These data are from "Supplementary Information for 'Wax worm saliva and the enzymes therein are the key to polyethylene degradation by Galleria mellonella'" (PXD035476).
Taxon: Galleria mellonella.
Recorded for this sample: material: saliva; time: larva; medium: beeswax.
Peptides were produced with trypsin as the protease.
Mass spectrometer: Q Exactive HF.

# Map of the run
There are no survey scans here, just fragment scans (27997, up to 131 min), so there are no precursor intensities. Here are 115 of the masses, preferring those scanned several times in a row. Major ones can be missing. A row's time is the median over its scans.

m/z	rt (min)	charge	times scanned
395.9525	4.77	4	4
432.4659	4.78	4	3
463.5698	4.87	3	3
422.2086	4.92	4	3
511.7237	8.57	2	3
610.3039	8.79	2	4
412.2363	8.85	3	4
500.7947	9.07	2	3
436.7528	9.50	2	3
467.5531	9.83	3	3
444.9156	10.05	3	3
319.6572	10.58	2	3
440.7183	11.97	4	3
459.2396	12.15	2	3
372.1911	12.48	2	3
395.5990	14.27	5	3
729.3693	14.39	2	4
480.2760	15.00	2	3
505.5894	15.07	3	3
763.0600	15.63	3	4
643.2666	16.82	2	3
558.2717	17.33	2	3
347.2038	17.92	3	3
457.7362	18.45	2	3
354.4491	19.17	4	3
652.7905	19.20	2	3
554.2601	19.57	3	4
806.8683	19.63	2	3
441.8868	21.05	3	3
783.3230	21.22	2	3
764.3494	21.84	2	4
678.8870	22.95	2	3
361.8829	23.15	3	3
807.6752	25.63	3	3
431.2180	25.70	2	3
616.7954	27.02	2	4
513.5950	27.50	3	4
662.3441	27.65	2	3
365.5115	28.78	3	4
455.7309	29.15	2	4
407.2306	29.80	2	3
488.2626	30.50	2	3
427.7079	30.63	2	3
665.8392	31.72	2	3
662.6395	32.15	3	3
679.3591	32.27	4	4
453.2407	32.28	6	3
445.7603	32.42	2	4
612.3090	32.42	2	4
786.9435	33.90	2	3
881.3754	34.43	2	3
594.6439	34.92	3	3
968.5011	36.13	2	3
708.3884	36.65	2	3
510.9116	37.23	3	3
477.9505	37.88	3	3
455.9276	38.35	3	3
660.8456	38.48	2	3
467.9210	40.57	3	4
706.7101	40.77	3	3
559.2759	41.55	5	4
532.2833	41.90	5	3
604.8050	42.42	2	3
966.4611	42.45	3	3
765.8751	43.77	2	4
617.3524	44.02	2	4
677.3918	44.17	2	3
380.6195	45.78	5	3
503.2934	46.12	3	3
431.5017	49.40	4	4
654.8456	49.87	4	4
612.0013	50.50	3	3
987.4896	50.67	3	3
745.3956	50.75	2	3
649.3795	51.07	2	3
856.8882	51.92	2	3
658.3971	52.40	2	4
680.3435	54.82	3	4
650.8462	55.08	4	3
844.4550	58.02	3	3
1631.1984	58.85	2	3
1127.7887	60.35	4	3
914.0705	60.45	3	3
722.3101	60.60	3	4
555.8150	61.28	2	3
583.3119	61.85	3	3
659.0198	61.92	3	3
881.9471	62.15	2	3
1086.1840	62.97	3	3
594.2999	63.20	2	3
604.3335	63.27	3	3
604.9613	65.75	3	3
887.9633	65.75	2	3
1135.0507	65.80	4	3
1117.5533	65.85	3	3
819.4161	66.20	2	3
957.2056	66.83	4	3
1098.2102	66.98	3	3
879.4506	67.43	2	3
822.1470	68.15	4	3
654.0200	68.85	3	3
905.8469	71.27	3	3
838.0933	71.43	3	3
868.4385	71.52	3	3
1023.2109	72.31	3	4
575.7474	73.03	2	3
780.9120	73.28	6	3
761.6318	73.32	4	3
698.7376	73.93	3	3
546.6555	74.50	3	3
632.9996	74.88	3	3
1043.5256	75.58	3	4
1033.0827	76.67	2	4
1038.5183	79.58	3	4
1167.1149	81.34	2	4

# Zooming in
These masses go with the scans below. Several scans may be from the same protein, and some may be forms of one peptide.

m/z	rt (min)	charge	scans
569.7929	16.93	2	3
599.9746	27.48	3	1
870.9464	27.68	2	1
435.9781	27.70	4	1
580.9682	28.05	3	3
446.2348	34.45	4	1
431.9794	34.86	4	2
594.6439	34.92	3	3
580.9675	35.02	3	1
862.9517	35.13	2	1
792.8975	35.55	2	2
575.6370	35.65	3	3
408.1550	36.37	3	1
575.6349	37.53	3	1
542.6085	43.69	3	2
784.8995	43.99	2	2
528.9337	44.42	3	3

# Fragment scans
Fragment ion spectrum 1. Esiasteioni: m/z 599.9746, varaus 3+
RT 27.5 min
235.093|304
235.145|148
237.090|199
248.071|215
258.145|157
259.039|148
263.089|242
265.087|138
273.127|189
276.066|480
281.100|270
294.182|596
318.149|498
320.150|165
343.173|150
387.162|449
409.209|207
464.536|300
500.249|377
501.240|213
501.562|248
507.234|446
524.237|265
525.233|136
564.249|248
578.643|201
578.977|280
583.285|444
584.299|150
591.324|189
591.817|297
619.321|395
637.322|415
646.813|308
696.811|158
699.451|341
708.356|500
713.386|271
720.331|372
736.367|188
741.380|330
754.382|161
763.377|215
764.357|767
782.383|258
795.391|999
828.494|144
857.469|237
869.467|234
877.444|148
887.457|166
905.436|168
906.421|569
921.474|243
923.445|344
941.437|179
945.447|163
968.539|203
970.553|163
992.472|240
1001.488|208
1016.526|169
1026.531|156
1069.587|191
ID: RDDLTYLDK[Carbamidomethyl]DM[Oxidation]LVK (low) / RDDLTYLDKD[Carbamidomethyl]M[Oxidation]LVK (very low)
Peak assignments for the first candidate: y_7 at 921.474, b_3 at 387.162, b_4 at 500.249, b_6 at 764.357, b_7 at 877.444, b_8 at 992.472, b_10++ at 646.813, b_11++ at 720.331, b_5-H2O at 583.285, a_6 at 736.367, prec-CH4SO+++ at 578.643, prec-CH4SO+++ 13C at 578.977

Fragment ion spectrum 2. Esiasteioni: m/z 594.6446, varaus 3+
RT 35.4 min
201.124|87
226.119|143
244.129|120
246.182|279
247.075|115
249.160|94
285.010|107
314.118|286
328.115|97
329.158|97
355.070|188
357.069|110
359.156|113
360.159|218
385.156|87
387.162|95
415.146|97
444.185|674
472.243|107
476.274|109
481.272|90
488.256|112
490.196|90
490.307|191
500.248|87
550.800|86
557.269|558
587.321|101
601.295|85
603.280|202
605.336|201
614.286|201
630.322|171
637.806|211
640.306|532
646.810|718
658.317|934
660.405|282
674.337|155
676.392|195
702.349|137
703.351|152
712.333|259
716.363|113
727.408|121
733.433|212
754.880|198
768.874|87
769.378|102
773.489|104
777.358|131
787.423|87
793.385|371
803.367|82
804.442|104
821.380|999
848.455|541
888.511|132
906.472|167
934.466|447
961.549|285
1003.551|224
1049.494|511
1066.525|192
ID: [Carbamidomethyl]-RDDLTYLDKDMLVK (low) / RD[Carbamidomethyl]DLTYLDKDMLVK (very low)
Peak assignments for the first candidate: y_2 at 246.182, y_4 at 490.307, y_5 at 605.336, y_6 at 733.433, y_7 at 848.455, y_8 at 961.549, y_8++ at 481.272, b_2 at 329.158, b_3 at 444.185, b_4 at 557.269, b_5 at 658.317, b_6 at 821.380, b_7 at 934.466, b_8 at 1049.494, b_10++ at 646.810, b_11++ at 712.333, b_12++ at 768.874, y_5-H2O at 587.321, b_5-H2O at 640.306, b_6-H2O at 803.367, b_10-H2O++ at 637.806, a_5 at 630.322, a_6 at 793.385, a_7 at 906.472, int. DK at 244.129, int. DM at 247.075, int. DKD at 359.156, int. DML at 360.159, int. LDKD at 472.243, int. KDML at 488.256, int. DKDM at 490.196, b_12++ 13C at 769.378

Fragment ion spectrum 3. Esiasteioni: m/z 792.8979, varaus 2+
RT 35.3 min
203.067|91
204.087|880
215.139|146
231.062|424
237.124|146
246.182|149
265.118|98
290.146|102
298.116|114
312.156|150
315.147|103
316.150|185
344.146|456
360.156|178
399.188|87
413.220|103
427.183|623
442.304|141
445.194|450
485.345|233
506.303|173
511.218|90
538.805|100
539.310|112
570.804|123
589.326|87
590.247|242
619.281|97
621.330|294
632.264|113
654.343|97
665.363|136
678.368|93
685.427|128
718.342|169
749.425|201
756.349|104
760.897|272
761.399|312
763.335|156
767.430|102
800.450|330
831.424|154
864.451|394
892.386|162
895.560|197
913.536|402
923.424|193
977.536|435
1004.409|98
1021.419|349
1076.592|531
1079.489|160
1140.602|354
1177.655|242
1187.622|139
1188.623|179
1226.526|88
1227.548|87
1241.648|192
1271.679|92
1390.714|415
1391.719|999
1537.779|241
ID: DDLTYLDKDM[Oxidation]LVK (high)
Peak assignments: y_2 at 246.182, y_4 at 506.303, y_5 at 621.330, y_6 at 749.425, y_7 at 864.451, y_8 at 977.536, y_9 at 1140.602, y_9++ at 570.804, y_10 at 1241.648, b_2 at 231.062, b_3 at 344.146, b_4 at 445.194, b_9 at 1079.489, b_10 at 1226.526, y_4-CH4SO at 442.304, y_6-CH4SO at 685.427, y_7-CH4SO at 800.450, y_8-CH4SO at 913.536, y_9-CH4SO++ at 538.805, y_10-CH4SO at 1177.655, b_4-H2O at 427.183, b_5-H2O at 590.247, a_2 at 203.067, a_3 at 316.150, prec-CH4SO++ at 760.897, y_9-CH4SO++ 13C at 539.310, prec-CH4SO++ 13C at 761.399

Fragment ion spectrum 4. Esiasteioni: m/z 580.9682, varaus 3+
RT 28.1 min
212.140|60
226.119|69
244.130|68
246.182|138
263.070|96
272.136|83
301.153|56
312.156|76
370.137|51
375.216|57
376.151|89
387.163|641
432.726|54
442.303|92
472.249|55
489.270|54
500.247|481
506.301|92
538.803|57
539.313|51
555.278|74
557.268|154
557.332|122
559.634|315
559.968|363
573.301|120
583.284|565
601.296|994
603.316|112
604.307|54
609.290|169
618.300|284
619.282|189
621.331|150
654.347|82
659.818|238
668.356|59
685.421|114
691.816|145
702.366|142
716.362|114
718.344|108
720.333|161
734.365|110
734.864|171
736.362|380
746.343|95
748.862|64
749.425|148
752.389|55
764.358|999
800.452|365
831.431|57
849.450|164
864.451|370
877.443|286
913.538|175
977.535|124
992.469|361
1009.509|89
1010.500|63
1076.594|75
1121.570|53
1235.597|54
Relative to scan 3, the neutral mass is about 156.10 Da heavier. The peaks in common include scan 3's y_2, y_4, y_5, y_6, y_7 and y_8. Moved by the same mass: scan 3's b_2 to 387.163 (b_3 here), b_3 to 500.247 (b_4 here), b_4 to 601.296 (b_5 here), b_9 to 1235.597 (b_10 here).
ID: RDDLTYLDKDM[Oxidation]LVK (high)
Peak assignments: y_2 at 246.182, y_4 at 506.301, y_5 at 621.331, y_6 at 749.425, y_6++ at 375.216, y_7 at 864.451, y_7++ at 432.726, y_8 at 977.535, y_8++ at 489.270, b_2 at 272.136, b_3 at 387.163, b_4 at 500.247, b_5 at 601.296, b_5++ at 301.153, b_6 at 764.358, b_7 at 877.443, b_8 at 992.469, b_10 at 1235.597, b_10++ at 618.300, b_11++ at 691.816, y_4-CH4SO at 442.303, y_5-CH4SO at 557.332, y_5-H2O at 603.316, y_5-NH3 at 604.307, y_6-CH4SO at 685.421, y_7-CH4SO at 800.452, y_8-CH4SO at 913.538, y_9-CH4SO at 1076.594, b_3-NH3 at 370.137, b_5-H2O at 583.284, b_6-H2O at 746.343, b_10-H2O++ at 609.290, a_4 at 472.249, a_5 at 573.301, a_6 at 736.362, a_7 at 849.450, prec-CH4SO+++ at 559.634, int. DK at 244.130, int. DM[Oxidation] at 263.070, int. DM[Oxidation]L at 376.151, prec-CH4SO+++ 13C at 559.968

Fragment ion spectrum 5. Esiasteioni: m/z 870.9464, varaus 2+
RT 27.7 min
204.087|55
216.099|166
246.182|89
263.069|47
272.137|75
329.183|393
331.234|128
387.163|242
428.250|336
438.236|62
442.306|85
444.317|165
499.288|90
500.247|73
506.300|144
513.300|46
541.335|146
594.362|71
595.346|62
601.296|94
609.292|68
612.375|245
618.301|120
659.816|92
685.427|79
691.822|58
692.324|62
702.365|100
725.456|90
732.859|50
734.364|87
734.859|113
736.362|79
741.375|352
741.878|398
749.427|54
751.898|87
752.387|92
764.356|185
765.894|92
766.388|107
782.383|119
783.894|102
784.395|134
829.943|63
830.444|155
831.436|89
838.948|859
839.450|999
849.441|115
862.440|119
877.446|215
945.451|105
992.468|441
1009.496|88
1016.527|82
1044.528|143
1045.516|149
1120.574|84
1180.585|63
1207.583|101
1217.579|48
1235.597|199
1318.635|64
Same neutral mass as scan 4, at another charge and at about the same time. The peaks in common include scan 4's b_7, b_8, b_10, b_10++, b_11++, y_2, y_4 and y_6.
ID: RDDLTYLDKDM[Oxidation]LVK (high)
Peak assignments: y_2 at 246.182, y_4 at 506.300, y_6 at 749.427, b_2 at 272.137, b_3 at 387.163, b_4 at 500.247, b_5 at 601.296, b_6 at 764.356, b_7 at 877.446, b_8 at 992.468, b_9 at 1120.574, b_10 at 1235.597, b_10++ at 618.301, b_11++ at 691.822, y_4-CH4SO at 442.306, y_6-CH4SO at 685.427, y_13-H2O++ at 783.894, y_13-NH3++ at 784.395, b_10-H2O at 1217.579, b_10-H2O++ at 609.292, b_11-CH4SO at 1318.635, a_6 at 736.362, prec-CH4SO++ at 838.948, prec-NH3++ at 862.440, b_11++ 13C at 692.324, prec-CH4SO++ 13C at 839.450

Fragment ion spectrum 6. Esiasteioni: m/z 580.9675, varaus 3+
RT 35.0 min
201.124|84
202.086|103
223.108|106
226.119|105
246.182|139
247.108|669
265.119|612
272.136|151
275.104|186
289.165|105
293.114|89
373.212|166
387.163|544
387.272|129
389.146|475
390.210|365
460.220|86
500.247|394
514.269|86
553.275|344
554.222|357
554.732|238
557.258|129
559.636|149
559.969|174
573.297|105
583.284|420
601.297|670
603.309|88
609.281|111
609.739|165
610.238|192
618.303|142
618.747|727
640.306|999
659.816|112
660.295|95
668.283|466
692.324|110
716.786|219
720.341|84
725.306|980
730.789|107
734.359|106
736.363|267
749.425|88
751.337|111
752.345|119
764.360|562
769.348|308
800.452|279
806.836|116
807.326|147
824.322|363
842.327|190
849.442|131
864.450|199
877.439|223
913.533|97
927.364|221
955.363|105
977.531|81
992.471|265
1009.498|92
Same precursor as scan 4, but 7 min later. Shared peaks include that scan's b_6, b_7, b_8, b_10++, y_2, y_6, y_7 and y_8.
ID: RDDLTYLDKDM[Oxidation]LVK (high)
Peak assignments: y_2 at 246.182, y_6 at 749.425, y_7 at 864.450, y_8 at 977.531, b_2 at 272.136, b_3 at 387.163, b_4 at 500.247, b_5 at 601.297, b_6 at 764.360, b_7 at 877.439, b_8 at 992.471, b_10++ at 618.303, y_7-CH4SO at 800.452, y_8-CH4SO at 913.533, b_5-H2O at 583.284, a_5 at 573.297, a_6 at 736.363, prec-CH4SO+++ at 559.636, prec-CH4SO+++ 13C at 559.969

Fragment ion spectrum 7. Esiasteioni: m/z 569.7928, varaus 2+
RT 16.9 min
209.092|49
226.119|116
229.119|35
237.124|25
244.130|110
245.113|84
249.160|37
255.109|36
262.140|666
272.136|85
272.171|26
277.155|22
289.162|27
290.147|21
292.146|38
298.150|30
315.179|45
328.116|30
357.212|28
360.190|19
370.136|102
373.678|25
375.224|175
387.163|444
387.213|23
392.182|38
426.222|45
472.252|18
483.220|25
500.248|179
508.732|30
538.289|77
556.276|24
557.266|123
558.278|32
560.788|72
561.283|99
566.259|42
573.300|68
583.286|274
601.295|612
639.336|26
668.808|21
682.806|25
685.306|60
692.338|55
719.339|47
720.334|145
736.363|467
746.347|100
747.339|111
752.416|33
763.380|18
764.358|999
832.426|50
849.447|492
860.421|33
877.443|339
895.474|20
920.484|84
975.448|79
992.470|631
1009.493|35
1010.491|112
Compared with scan 5, this peptide measures about 602.31 Da lighter. Shared peaks include scan 5's b_2, b_3, b_4, b_5, b_6, b_7 and b_8.
ID: RDDLTYLDK (high)
Peak assignments: y_2 at 262.140, y_3 at 375.224, y_4 at 538.289, y_5 at 639.336, y_6 at 752.416, b_2 at 272.136, b_3 at 387.163, b_4 at 500.248, b_5 at 601.295, b_6 at 764.358, b_7 at 877.443, b_8 at 992.470, y_2-H2O at 244.130, y_2-NH3 at 245.113, y_3-H2O at 357.212, b_2-NH3 at 255.109, b_3-NH3 at 370.136, b_4-NH3 at 483.220, b_5-H2O at 583.286, b_5-H2O++ at 292.146, b_6-H2O at 746.347, b_6-NH3 at 747.339, b_6-H2O++ at 373.678, b_7-NH3 at 860.421, b_8-NH3 at 975.448, a_4 at 472.252, a_5 at 573.300, a_6 at 736.363, a_7 at 849.447, prec-H2O++ at 560.788, prec-NH3++ at 561.283, int. DL at 229.119, int. YL-CO at 249.160, int. YL at 277.155, int. YLD at 392.182

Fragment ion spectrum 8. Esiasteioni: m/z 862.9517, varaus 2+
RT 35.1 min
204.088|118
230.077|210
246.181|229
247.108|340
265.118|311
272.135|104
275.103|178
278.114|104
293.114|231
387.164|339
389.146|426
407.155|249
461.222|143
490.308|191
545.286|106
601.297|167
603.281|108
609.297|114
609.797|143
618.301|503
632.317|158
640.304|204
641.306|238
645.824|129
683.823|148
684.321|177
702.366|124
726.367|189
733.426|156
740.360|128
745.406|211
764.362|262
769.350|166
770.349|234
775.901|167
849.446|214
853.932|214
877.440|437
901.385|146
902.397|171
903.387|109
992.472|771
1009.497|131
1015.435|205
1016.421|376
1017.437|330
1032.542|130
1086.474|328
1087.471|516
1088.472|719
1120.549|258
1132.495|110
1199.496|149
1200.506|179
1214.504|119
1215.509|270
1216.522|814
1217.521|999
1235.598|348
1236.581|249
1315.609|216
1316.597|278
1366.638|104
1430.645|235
Compared with scan 5, this peptide measures about 15.99 Da lighter. Shared peaks include scan 5's b_3, b_5, b_6, b_7, b_8, b_10, b_10++ and y_2. Moved by the same mass, divided by the ion's charge: scan 5's b_11++ to 683.823, y_4 to 490.308, y_6 to 733.426.
ID: RDDLTYLDKDMLVK (high)
Peak assignments: y_2 at 246.181, y_4 at 490.308, y_6 at 733.426, b_2 at 272.135, b_3 at 387.164, b_5 at 601.297, b_6 at 764.362, b_7 at 877.440, b_8 at 992.472, b_10 at 1235.598, b_10++ at 618.301, b_11 at 1366.638, b_11++ at 683.823, b_12++ at 740.360, y_13-H2O++ at 775.901, b_10-H2O++ at 609.297, b_10-NH3++ at 609.797, a_7 at 849.446, prec-H2O++ at 853.932, b_11++ 13C at 684.321

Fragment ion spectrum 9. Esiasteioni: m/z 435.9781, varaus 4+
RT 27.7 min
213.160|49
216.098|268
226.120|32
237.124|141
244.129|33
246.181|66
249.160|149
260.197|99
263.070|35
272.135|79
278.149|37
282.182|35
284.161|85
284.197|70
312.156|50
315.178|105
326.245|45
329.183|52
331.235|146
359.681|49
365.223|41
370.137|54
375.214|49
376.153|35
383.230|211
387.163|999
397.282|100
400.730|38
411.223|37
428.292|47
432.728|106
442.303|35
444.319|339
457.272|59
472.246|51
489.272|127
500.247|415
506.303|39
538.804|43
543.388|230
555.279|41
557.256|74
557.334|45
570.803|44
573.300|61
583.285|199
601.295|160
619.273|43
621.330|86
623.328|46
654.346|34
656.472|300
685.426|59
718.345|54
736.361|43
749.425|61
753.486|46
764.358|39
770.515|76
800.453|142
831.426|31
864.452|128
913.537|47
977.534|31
The same neutral mass as scan 4, in a different charge state and at about the same time. Recurring here: scan 4's y_4, y_5, y_6, y_6++, y_7, y_7++, y_8 and y_8++.
ID: RDDLTYLDKDM[Oxidation]LVK (high)
Peak assignments: y_2 at 246.181, y_4 at 506.303, y_5 at 621.330, y_6 at 749.425, y_6++ at 375.214, y_7 at 864.452, y_7++ at 432.728, y_8 at 977.534, y_8++ at 489.272, y_9++ at 570.803, b_2 at 272.135, b_3 at 387.163, b_4 at 500.247, b_5 at 601.295, b_6 at 764.358, y_4-CH4SO at 442.303, y_5-CH4SO at 557.334, y_6-CH4SO at 685.426, y_7-CH4SO at 800.453, y_7-CH4SO++ at 400.730, y_8-CH4SO at 913.537, y_8-CH4SO++ at 457.272, y_9-CH4SO++ at 538.804, b_3-NH3 at 370.137, b_5-H2O at 583.285, a_5 at 573.300, a_6 at 736.361, int. LV at 213.160, int. DK at 244.129, int. DM[Oxidation] at 263.070, int. DM[Oxidation]L at 376.153

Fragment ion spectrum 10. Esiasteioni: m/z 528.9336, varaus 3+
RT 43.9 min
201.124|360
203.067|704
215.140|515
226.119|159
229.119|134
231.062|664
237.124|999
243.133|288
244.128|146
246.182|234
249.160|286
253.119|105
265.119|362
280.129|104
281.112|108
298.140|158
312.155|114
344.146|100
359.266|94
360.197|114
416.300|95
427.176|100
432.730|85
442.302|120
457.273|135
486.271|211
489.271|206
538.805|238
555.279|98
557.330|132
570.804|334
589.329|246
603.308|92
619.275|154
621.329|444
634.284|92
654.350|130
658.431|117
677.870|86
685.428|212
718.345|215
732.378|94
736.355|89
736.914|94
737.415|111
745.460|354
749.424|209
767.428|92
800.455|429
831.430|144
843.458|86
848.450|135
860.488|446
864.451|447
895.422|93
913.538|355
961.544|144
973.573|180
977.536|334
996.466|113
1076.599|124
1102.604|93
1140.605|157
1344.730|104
The same neutral mass as scan 3, at another charge, but 9 min later. The peaks in common include that scan's b_3, y_2, y_5, y_6, y_7, y_8, y_9 and y_9++.
ID: DDLTYLDKDM[Oxidation]LVK (high)
Peak assignments: y_2 at 246.182, y_3 at 359.266, y_5 at 621.329, y_6 at 749.424, y_7 at 864.451, y_7++ at 432.730, y_8 at 977.536, y_8++ at 489.271, y_9 at 1140.605, y_9++ at 570.804, y_11++ at 677.870, b_2 at 231.062, b_3 at 344.146, y_4-CH4SO at 442.302, y_5-CH4SO at 557.330, y_6-CH4SO at 685.428, y_7-CH4SO at 800.455, y_8-CH4SO at 913.538, y_8-CH4SO++ at 457.273, y_9-CH4SO at 1076.599, y_9-CH4SO++ at 538.805, a_2 at 203.067, int. M[Oxidation]LV at 360.197

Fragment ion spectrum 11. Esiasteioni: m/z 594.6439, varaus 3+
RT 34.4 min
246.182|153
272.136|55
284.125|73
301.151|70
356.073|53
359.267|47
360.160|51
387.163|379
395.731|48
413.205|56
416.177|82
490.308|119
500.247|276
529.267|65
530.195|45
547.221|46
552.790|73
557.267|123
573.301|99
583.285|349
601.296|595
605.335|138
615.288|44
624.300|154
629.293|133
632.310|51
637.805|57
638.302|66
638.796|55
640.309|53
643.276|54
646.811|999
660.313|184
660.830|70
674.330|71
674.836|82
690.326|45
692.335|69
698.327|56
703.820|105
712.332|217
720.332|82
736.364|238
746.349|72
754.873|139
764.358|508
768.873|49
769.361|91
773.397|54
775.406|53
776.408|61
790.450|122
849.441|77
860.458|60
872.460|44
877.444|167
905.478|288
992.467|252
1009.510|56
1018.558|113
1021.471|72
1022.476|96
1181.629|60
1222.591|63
Against scan 8, this peptide measures about 57.02 Da heavier. Recurring here: that scan's b_2, b_3, b_5, b_6, b_7, b_8, y_2 and y_4. Moved by the same mass, divided by the ion's charge: scan 8's b_10++ to 646.811, b_11++ to 712.332, b_12++ to 768.873, y_6 to 790.450.
ID: RDDLTYLDK[Carbamidomethyl]DMLVK (fairly high)
Peak assignments: y_2 at 246.182, y_3 at 359.267, y_4 at 490.308, y_5 at 605.335, y_6 at 790.450, y_6++ at 395.731, y_7 at 905.478, y_8 at 1018.558, y_9 at 1181.629, b_2 at 272.136, b_3 at 387.163, b_4 at 500.247, b_5 at 601.296, b_5++ at 301.151, b_6 at 764.358, b_7 at 877.444, b_8 at 992.467, b_10++ at 646.811, b_11++ at 712.332, b_12++ at 768.873, b_5-H2O at 583.285, b_6-H2O at 746.349, b_10-H2O++ at 637.805, b_10-NH3++ at 638.302, b_11-NH3++ at 703.820, a_5 at 573.301, a_6 at 736.364, int. DML at 360.160, int. DK[Carbamidomethyl]D at 416.177, int. DK[Carbamidomethyl]DM at 547.221

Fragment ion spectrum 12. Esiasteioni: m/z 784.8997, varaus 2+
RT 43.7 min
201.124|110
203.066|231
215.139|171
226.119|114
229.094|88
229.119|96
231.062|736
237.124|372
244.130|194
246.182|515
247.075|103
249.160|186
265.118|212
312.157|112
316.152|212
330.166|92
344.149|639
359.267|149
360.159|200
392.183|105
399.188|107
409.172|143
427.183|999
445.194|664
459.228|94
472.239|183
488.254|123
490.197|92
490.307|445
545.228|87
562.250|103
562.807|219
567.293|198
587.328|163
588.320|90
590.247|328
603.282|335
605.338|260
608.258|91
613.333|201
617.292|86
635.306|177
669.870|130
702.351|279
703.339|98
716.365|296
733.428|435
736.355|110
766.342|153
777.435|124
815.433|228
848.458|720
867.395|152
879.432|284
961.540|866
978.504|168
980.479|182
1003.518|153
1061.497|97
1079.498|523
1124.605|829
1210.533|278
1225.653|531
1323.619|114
Against scan 10, the neutral mass is about 15.99 Da lighter. The peaks in common include scan 10's b_2, b_3, y_2 and y_3. Shifted by that mass: scan 10's y_5 to 605.338, y_6 to 733.428, y_7 to 848.458, y_8 to 961.540, y_9 to 1124.605.
ID: DDLTYLDKDMLVK (high)
Peak assignments: y_2 at 246.182, y_3 at 359.267, y_4 at 490.307, y_5 at 605.338, y_6 at 733.428, y_7 at 848.458, y_8 at 961.540, y_9 at 1124.605, y_9++ at 562.807, y_10 at 1225.653, y_10++ at 613.333, y_11++ at 669.870, b_2 at 231.062, b_3 at 344.149, b_4 at 445.194, b_5 at 608.258, b_9 at 1079.498, b_10 at 1210.533, b_11 at 1323.619, y_5-H2O at 587.328, b_4-H2O at 427.183, b_5-H2O at 590.247, a_2 at 203.066, a_3 at 316.152, int. DL-CO at 201.124, int. LT at 215.139, int. DL at 229.119, int. TY-CO at 237.124, int. DK at 244.130, int. DM at 247.075, int. TY at 265.118, int. DLT-H2O at 312.157, int. DLT at 330.166, int. DML at 360.159, int. YLD at 392.183, int. DMLV at 459.228, int. LDKD at 472.239, int. KDML at 488.254, int. DKDM at 490.197

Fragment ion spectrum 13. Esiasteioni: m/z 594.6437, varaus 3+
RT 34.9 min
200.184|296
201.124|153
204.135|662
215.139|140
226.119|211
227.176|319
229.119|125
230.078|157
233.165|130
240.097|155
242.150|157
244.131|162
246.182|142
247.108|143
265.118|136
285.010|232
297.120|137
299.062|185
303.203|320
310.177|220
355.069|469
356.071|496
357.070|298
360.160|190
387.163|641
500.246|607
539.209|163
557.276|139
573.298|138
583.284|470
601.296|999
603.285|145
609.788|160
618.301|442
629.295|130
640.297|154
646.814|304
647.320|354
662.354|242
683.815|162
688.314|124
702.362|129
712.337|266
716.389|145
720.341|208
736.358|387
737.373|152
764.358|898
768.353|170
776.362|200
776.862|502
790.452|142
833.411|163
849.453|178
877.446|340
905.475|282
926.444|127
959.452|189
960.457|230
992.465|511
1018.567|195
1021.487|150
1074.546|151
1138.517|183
Same precursor as scan 11. A modification may sit on another residue here, which would move the fragments between the two sites. The peaks in common include that scan's b_4, b_5, b_6, b_7, b_8, y_6, y_7 and y_8.
ID: RDDLTYLDKDMLVK[Carbamidomethyl] (low) / RDDLTYLDKDM[Carbamidomethyl]LVK (very low) / RDDLTYLDKD[Carbamidomethyl]MLVK (very low)
Peak assignments for the first candidate: y_1 at 204.135, y_2 at 303.203, y_5 at 662.354, y_6 at 790.452, y_7 at 905.475, y_8 at 1018.567, b_3 at 387.163, b_4 at 500.246, b_5 at 601.296, b_6 at 764.358, b_7 at 877.446, b_8 at 992.465, b_10++ at 618.301, b_11++ at 683.815, b_5-H2O at 583.284, b_10-NH3++ at 609.788, a_5 at 573.298, a_7 at 849.453, int. DL-CO at 201.124, int. LT at 215.139, int. DL at 229.119, int. DK at 244.131, int. TY-H2O at 247.108, int. TY at 265.118, int. DML at 360.160

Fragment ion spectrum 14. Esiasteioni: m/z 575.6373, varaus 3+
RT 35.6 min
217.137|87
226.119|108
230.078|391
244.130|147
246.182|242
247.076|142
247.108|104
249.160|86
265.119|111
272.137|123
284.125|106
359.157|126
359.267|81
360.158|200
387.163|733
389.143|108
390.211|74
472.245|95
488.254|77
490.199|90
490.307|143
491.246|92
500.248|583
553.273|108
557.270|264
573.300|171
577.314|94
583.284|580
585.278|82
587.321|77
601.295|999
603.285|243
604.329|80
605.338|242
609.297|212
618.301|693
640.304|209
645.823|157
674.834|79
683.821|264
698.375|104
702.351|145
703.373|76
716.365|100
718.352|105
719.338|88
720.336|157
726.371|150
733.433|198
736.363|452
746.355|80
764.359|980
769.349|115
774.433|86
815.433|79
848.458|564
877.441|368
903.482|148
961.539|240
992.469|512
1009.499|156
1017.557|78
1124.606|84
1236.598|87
The same neutral mass as scan 8, in a different charge state. The peaks in common include that scan's b_6, b_7, b_8, b_10++, b_11++, y_2, y_4 and y_6.
ID: RDDLTYLDKDMLVK (high)
Peak assignments: y_2 at 246.182, y_3 at 359.267, y_4 at 490.307, y_5 at 605.338, y_6 at 733.433, y_7 at 848.458, y_8 at 961.539, y_9 at 1124.606, b_2 at 272.137, b_3 at 387.163, b_4 at 500.248, b_5 at 601.295, b_6 at 764.359, b_7 at 877.441, b_8 at 992.469, b_10++ at 618.301, b_11++ at 683.821, y_5-H2O at 587.321, y_10-H2O++ at 604.329, b_5-H2O at 583.284, b_6-H2O at 746.355, b_10-H2O++ at 609.297, a_5 at 573.300, a_6 at 736.363, int. DK at 244.130, int. DM at 247.076, int. TY-H2O at 247.108, int. TY at 265.119, int. DKD at 359.157, int. DML at 360.158, int. LDKD at 472.245, int. KDML at 488.254, int. DKDM at 490.199

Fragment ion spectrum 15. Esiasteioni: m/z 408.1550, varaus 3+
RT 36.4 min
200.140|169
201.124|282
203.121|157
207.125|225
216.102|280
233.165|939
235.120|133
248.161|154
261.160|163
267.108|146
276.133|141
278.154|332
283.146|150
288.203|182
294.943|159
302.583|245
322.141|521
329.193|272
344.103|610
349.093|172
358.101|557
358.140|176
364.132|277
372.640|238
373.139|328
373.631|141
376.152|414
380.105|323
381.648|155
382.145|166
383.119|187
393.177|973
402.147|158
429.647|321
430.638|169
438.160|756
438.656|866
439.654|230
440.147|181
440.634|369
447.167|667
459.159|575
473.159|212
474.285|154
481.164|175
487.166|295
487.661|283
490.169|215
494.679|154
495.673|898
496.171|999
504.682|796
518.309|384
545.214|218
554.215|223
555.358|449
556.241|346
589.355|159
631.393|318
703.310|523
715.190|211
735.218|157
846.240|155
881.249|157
ID: DVDMSEMVMK with a calcium ion in place of two protons (+37.947 Da); the site is not settled (fairly high)
Peak assignments: y_2 at 278.154, y_6++ at 381.648, y_7++ at 447.167, y_8++ at 504.682, y_9++ at 554.215, b_6 at 715.190, b_7 at 846.240, y_6-H2O++ at 372.640, y_7-H2O++ at 438.160, y_7-NH3++ at 438.656, y_8-H2O++ at 495.673, y_8-NH3++ at 496.171, y_9-H2O++ at 545.214, prec-H2O+++ at 402.147

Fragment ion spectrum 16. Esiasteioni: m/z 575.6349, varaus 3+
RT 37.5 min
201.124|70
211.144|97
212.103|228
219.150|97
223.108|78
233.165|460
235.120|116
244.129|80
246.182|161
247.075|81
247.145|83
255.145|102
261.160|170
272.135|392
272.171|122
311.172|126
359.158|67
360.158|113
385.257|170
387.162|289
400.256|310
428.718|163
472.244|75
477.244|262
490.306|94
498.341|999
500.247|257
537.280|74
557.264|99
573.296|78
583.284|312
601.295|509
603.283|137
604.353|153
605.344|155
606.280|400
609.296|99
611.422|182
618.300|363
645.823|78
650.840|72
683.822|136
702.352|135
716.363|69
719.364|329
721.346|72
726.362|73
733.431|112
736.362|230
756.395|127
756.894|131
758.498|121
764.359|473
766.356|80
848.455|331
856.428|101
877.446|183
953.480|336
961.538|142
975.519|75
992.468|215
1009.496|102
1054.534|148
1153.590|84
Same neutral mass as scan 8, in a different charge state, but 2 min later. The peaks in common include that scan's b_6, b_7, b_8, b_10++, b_11++, y_2, y_4 and y_6.
ID: RDDLTYLDKDMLVK (high)
Peak assignments: y_2 at 246.182, y_4 at 490.306, y_6 at 733.431, y_7 at 848.455, y_8 at 961.538, b_2 at 272.135, b_3 at 387.162, b_4 at 500.247, b_5 at 601.295, b_6 at 764.359, b_7 at 877.446, b_8 at 992.468, b_10++ at 618.300, b_11++ at 683.822, b_5-H2O at 583.284, b_10-H2O++ at 609.296, a_6 at 736.362, int. DKD at 359.158, int. DML at 360.158, int. LDKD at 472.244
Probable second peptide in the scan: LPNVFVTPHIGSGTER, 3+, precursor 575.31. Ions: b_2 at 211.144, y_7 at 719.364, y_8 at 856.428, y_9 at 953.480, y_10 at 1054.534

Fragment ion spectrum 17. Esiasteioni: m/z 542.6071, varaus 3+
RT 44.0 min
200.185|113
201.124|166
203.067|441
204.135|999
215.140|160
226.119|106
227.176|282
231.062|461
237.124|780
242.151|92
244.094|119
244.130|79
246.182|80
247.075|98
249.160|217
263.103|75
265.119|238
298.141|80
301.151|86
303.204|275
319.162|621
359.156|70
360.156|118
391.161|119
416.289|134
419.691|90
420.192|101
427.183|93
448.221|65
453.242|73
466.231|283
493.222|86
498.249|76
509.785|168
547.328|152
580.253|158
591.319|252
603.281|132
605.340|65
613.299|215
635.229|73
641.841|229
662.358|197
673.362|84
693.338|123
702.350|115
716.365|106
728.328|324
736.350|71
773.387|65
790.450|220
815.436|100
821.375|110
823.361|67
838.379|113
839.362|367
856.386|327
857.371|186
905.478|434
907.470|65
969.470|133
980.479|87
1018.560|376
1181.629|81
ID: no peptide assigned

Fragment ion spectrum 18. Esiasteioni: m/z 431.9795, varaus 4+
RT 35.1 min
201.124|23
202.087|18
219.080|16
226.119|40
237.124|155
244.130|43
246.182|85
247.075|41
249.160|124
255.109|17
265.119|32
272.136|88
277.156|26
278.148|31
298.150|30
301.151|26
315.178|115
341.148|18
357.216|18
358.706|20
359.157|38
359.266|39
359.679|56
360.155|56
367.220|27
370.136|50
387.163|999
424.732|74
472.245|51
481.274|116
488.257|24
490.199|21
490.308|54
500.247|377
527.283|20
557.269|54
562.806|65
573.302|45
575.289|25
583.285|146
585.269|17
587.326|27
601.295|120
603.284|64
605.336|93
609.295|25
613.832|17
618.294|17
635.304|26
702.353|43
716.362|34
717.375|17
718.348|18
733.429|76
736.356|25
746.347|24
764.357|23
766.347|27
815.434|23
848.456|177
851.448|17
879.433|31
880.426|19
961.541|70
The same neutral mass as scan 8, in a different charge state and at about the same time. Recurring here: scan 8's b_2, b_3, b_5, b_6, b_10++, y_2, y_4 and y_6.
ID: RDDLTYLDKDMLVK (high)
Peak assignments: y_2 at 246.182, y_3 at 359.266, y_4 at 490.308, y_5 at 605.336, y_6 at 733.429, y_6++ at 367.220, y_7 at 848.456, y_7++ at 424.732, y_8 at 961.541, y_8++ at 481.274, y_9++ at 562.806, b_2 at 272.136, b_3 at 387.163, b_4 at 500.247, b_5 at 601.295, b_5++ at 301.151, b_6 at 764.357, b_10++ at 618.294, y_5-H2O at 587.326, y_6-NH3++ at 358.706, b_2-NH3 at 255.109, b_3-NH3 at 370.136, b_5-H2O at 583.285, b_6-H2O at 746.347, b_10-H2O++ at 609.295, a_5 at 573.302, int. DM-CO at 219.080, int. TY-CO at 237.124, int. DK at 244.130, int. DM at 247.075, int. YL-CO at 249.160, int. TY at 265.119, int. YL at 277.156, int. LDK at 357.216, int. DKD at 359.157, int. KDML at 488.257, int. DKDM at 490.199

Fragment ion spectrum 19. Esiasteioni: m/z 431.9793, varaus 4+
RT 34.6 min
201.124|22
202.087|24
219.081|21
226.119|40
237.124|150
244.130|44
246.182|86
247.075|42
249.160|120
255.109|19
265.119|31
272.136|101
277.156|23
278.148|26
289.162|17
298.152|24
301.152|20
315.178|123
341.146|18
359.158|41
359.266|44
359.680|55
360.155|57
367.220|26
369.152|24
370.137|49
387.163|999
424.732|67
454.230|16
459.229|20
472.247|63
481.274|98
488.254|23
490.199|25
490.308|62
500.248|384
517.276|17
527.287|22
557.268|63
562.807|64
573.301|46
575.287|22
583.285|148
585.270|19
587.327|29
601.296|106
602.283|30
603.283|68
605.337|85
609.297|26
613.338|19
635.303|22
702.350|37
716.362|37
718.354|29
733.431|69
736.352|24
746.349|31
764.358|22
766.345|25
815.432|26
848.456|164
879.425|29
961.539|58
The same neutral mass as scan 8, in a different charge state. Shared peaks include that scan's b_2, b_3, b_5, b_6, y_2, y_4 and y_6.
ID: RDDLTYLDKDMLVK (high)
Peak assignments: y_2 at 246.182, y_3 at 359.266, y_4 at 490.308, y_5 at 605.337, y_6 at 733.431, y_6++ at 367.220, y_7 at 848.456, y_7++ at 424.732, y_8 at 961.539, y_8++ at 481.274, y_9++ at 562.807, b_2 at 272.136, b_3 at 387.163, b_4 at 500.248, b_5 at 601.296, b_5++ at 301.152, b_6 at 764.358, y_5-H2O at 587.327, b_2-NH3 at 255.109, b_3-H2O at 369.152, b_3-NH3 at 370.137, b_5-H2O at 583.285, b_6-H2O at 746.349, b_10-H2O++ at 609.297, a_5 at 573.301, int. DM-CO at 219.081, int. TY-CO at 237.124, int. DK at 244.130, int. DM at 247.075, int. YL-CO at 249.160, int. TY at 265.119, int. YL at 277.156, int. DKD at 359.158, int. DMLV at 459.229, int. KDML at 488.254, int. DKDM at 490.199

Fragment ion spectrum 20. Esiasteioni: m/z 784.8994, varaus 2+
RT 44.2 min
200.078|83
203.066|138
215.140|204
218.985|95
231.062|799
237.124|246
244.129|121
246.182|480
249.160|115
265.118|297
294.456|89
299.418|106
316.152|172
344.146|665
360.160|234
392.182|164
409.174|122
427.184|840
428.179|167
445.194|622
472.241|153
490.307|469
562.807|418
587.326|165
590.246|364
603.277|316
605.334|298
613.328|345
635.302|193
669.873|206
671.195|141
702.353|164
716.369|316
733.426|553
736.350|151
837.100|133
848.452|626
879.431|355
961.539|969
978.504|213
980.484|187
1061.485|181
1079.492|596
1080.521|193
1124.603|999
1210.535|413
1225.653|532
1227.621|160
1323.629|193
Same precursor as scan 12. Recurring here: that scan's y_6, y_7, y_8, y_9, y_9++, y_10, y_10++ and y_11++.
ID: DDLTYLDKDMLVK (high)
Peak assignments: y_2 at 246.182, y_4 at 490.307, y_5 at 605.334, y_6 at 733.426, y_7 at 848.452, y_8 at 961.539, y_9 at 1124.603, y_9++ at 562.807, y_10 at 1225.653, y_10++ at 613.328, y_11++ at 669.873, b_2 at 231.062, b_3 at 344.146, b_4 at 445.194, b_9 at 1079.492, b_10 at 1210.535, b_11 at 1323.629, y_5-H2O at 587.326, b_4-H2O at 427.184, b_5-H2O at 590.246, b_9-H2O at 1061.485, a_2 at 203.066, a_3 at 316.152, int. LT at 215.140, int. TY-CO at 237.124, int. DK at 244.129, int. TY at 265.118, int. DML at 360.160, int. YLD at 392.182, int. LDKD at 472.241

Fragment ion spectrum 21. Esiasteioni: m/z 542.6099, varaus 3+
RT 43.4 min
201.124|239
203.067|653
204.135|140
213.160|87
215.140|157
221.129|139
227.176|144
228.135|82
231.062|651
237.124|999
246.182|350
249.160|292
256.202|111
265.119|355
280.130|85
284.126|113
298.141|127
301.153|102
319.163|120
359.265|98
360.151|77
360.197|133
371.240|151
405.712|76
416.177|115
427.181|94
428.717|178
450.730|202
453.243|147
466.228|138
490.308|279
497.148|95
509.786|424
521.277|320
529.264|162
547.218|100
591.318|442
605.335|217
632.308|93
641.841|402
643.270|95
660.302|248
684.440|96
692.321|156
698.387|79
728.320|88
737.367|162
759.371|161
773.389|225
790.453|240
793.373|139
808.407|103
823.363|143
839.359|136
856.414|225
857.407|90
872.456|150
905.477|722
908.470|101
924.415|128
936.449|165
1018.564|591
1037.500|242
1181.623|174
Relative to scan 12, this peptide measures about 57.02 Da heavier. Shared peaks include scan 12's b_2, y_2, y_3, y_4 and y_5. Moved by the same mass, divided by the ion's charge: scan 12's y_6 to 790.453, y_7 to 905.477, y_8 to 1018.564, y_9 to 1181.623, y_9++ to 591.318.
ID: DDLTYLDK[Carbamidomethyl]DMLVK (medium)
Peak assignments: y_2 at 246.182, y_3 at 359.265, y_4 at 490.308, y_5 at 605.335, y_6 at 790.453, y_7 at 905.477, y_7++ at 453.243, y_8 at 1018.564, y_8++ at 509.786, y_9 at 1181.623, y_9++ at 591.318, y_10++ at 641.841, y_11++ at 698.387, b_2 at 231.062, b_4-H2O at 427.181, a_2 at 203.067, int. LV at 213.160, int. LT at 215.140, int. TY-CO at 237.124, int. TY at 265.119, int. DK[Carbamidomethyl] at 301.153, int. DK[Carbamidomethyl]D at 416.177, int. LDK[Carbamidomethyl]D at 529.264, int. DK[Carbamidomethyl]DM at 547.218

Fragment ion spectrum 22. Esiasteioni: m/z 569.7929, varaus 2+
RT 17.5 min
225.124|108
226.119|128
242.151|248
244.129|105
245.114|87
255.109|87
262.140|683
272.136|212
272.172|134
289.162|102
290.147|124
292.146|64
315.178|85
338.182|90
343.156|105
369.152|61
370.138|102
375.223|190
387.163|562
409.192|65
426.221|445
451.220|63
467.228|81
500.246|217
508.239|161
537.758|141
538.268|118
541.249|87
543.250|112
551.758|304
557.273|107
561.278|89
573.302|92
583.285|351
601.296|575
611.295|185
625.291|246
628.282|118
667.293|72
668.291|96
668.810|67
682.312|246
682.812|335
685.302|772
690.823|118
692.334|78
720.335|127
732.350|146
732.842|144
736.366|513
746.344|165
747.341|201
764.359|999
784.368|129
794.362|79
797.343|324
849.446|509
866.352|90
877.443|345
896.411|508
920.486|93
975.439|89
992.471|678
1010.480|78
Same precursor as scan 7. Recurring here: scan 7's b_3, b_4, b_5, b_6, b_7, b_8, y_2 and y_3.
ID: RDDLTYLDK (high)
Peak assignments: y_2 at 262.140, y_3 at 375.223, b_2 at 272.136, b_3 at 387.163, b_4 at 500.246, b_5 at 601.296, b_6 at 764.359, b_7 at 877.443, b_8 at 992.471, y_2-H2O at 244.129, y_2-NH3 at 245.114, b_2-NH3 at 255.109, b_3-H2O at 369.152, b_3-NH3 at 370.138, b_5-H2O at 583.285, b_5-H2O++ at 292.146, b_6-H2O at 746.344, b_8-NH3 at 975.439, a_5 at 573.302, a_6 at 736.366, a_7 at 849.446, prec-NH3++ at 561.278

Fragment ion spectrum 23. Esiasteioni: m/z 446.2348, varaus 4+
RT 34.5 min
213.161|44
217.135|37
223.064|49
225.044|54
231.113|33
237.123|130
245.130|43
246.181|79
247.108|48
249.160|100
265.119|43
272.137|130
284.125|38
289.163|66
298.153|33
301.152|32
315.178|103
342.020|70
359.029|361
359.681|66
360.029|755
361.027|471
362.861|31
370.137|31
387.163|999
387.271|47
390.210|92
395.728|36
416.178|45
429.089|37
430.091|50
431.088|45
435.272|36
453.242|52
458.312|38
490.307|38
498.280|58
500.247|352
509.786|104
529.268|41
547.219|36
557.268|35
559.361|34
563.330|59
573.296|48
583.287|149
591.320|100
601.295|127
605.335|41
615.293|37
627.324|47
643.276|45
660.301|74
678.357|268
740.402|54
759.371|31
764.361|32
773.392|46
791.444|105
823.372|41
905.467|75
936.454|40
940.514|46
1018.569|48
The same neutral mass as scan 11, in a different charge state and at about the same time. The peaks in common include that scan's b_5++, b_6, y_2, y_4, y_5, y_6++, y_7 and y_8.
ID: RDDLTYLDK[Carbamidomethyl]DMLVK (medium)
Peak assignments: y_2 at 246.181, y_4 at 490.307, y_5 at 605.335, y_6++ at 395.728, y_7 at 905.467, y_7++ at 453.242, y_8 at 1018.569, y_8++ at 509.786, y_9++ at 591.320, b_2 at 272.137, b_3 at 387.163, b_4 at 500.247, b_5 at 601.295, b_5++ at 301.152, b_6 at 764.361, b_3-NH3 at 370.137, b_5-H2O at 583.287, int. DK[Carbamidomethyl]D at 416.178, int. DK[Carbamidomethyl]DM at 547.219

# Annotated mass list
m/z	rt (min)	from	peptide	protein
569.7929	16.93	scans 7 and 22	RDDLTYLDK	Basic juvenile hormone-suppressible protein 1 (A0A6J1WF64)
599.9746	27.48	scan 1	RDDLTYLDK[Carbamidomethyl]DM[Oxidation]LVK (uncertain)	Basic juvenile hormone-suppressible protein 1 (A0A6J1WF64), if the peptide is right
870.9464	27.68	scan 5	RDDLTYLDKDM[Oxidation]LVK	Basic juvenile hormone-suppressible protein 1 (A0A6J1WF64)
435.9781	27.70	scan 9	RDDLTYLDKDM[Oxidation]LVK	Basic juvenile hormone-suppressible protein 1 (A0A6J1WF64)
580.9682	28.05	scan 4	RDDLTYLDKDM[Oxidation]LVK	Basic juvenile hormone-suppressible protein 1 (A0A6J1WF64)
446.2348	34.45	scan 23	RDDLTYLDK[Carbamidomethyl]DMLVK (uncertain)	Basic juvenile hormone-suppressible protein 1 (A0A6J1WF64), if the peptide is right
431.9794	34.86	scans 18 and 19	RDDLTYLDKDMLVK	Basic juvenile hormone-suppressible protein 1 (A0A6J1WF64)
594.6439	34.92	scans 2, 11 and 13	RDDLTYLDK[Carbamidomethyl]DMLVK	Basic juvenile hormone-suppressible protein 1 (A0A6J1WF64)
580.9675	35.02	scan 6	RDDLTYLDKDM[Oxidation]LVK	Basic juvenile hormone-suppressible protein 1 (A0A6J1WF64)
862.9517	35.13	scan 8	RDDLTYLDKDMLVK	Basic juvenile hormone-suppressible protein 1 (A0A6J1WF64)
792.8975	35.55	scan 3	DDLTYLDKDM[Oxidation]LVK	Basic juvenile hormone-suppressible protein 1 (A0A6J1WF64)
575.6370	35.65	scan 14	RDDLTYLDKDMLVK	Basic juvenile hormone-suppressible protein 1 (A0A6J1WF64)
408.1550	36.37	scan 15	DVDMSEMVMK with a calcium ion in place of two protons (+37.947 Da) (unlocalised)	Basic juvenile hormone-suppressible protein 1 (A0A6J1WF64)
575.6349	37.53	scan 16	RDDLTYLDKDMLVK	Basic juvenile hormone-suppressible protein 1 (A0A6J1WF64)
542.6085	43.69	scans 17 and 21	DDLTYLDK[Carbamidomethyl]DMLVK (uncertain)	Basic juvenile hormone-suppressible protein 1 (A0A6J1WF64), if the peptide is right
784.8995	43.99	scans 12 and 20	DDLTYLDKDMLVK	Basic juvenile hormone-suppressible protein 1 (A0A6J1WF64)
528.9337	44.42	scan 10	DDLTYLDKDM[Oxidation]LVK	Basic juvenile hormone-suppressible protein 1 (A0A6J1WF64)

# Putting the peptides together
- Scans 3, 4, 5, 6, 7, 8, 9, 10, 11, 12, 14, 15, 16, 18, 19, 20 and 22: 4 peptides of Basic juvenile hormone-suppressible protein 1 (LOC113509921, A0A6J1WF64). These scans cover residues 712-735 of its 752 residues. Scans 1, 2, 13, 21 and 23 may belong here too.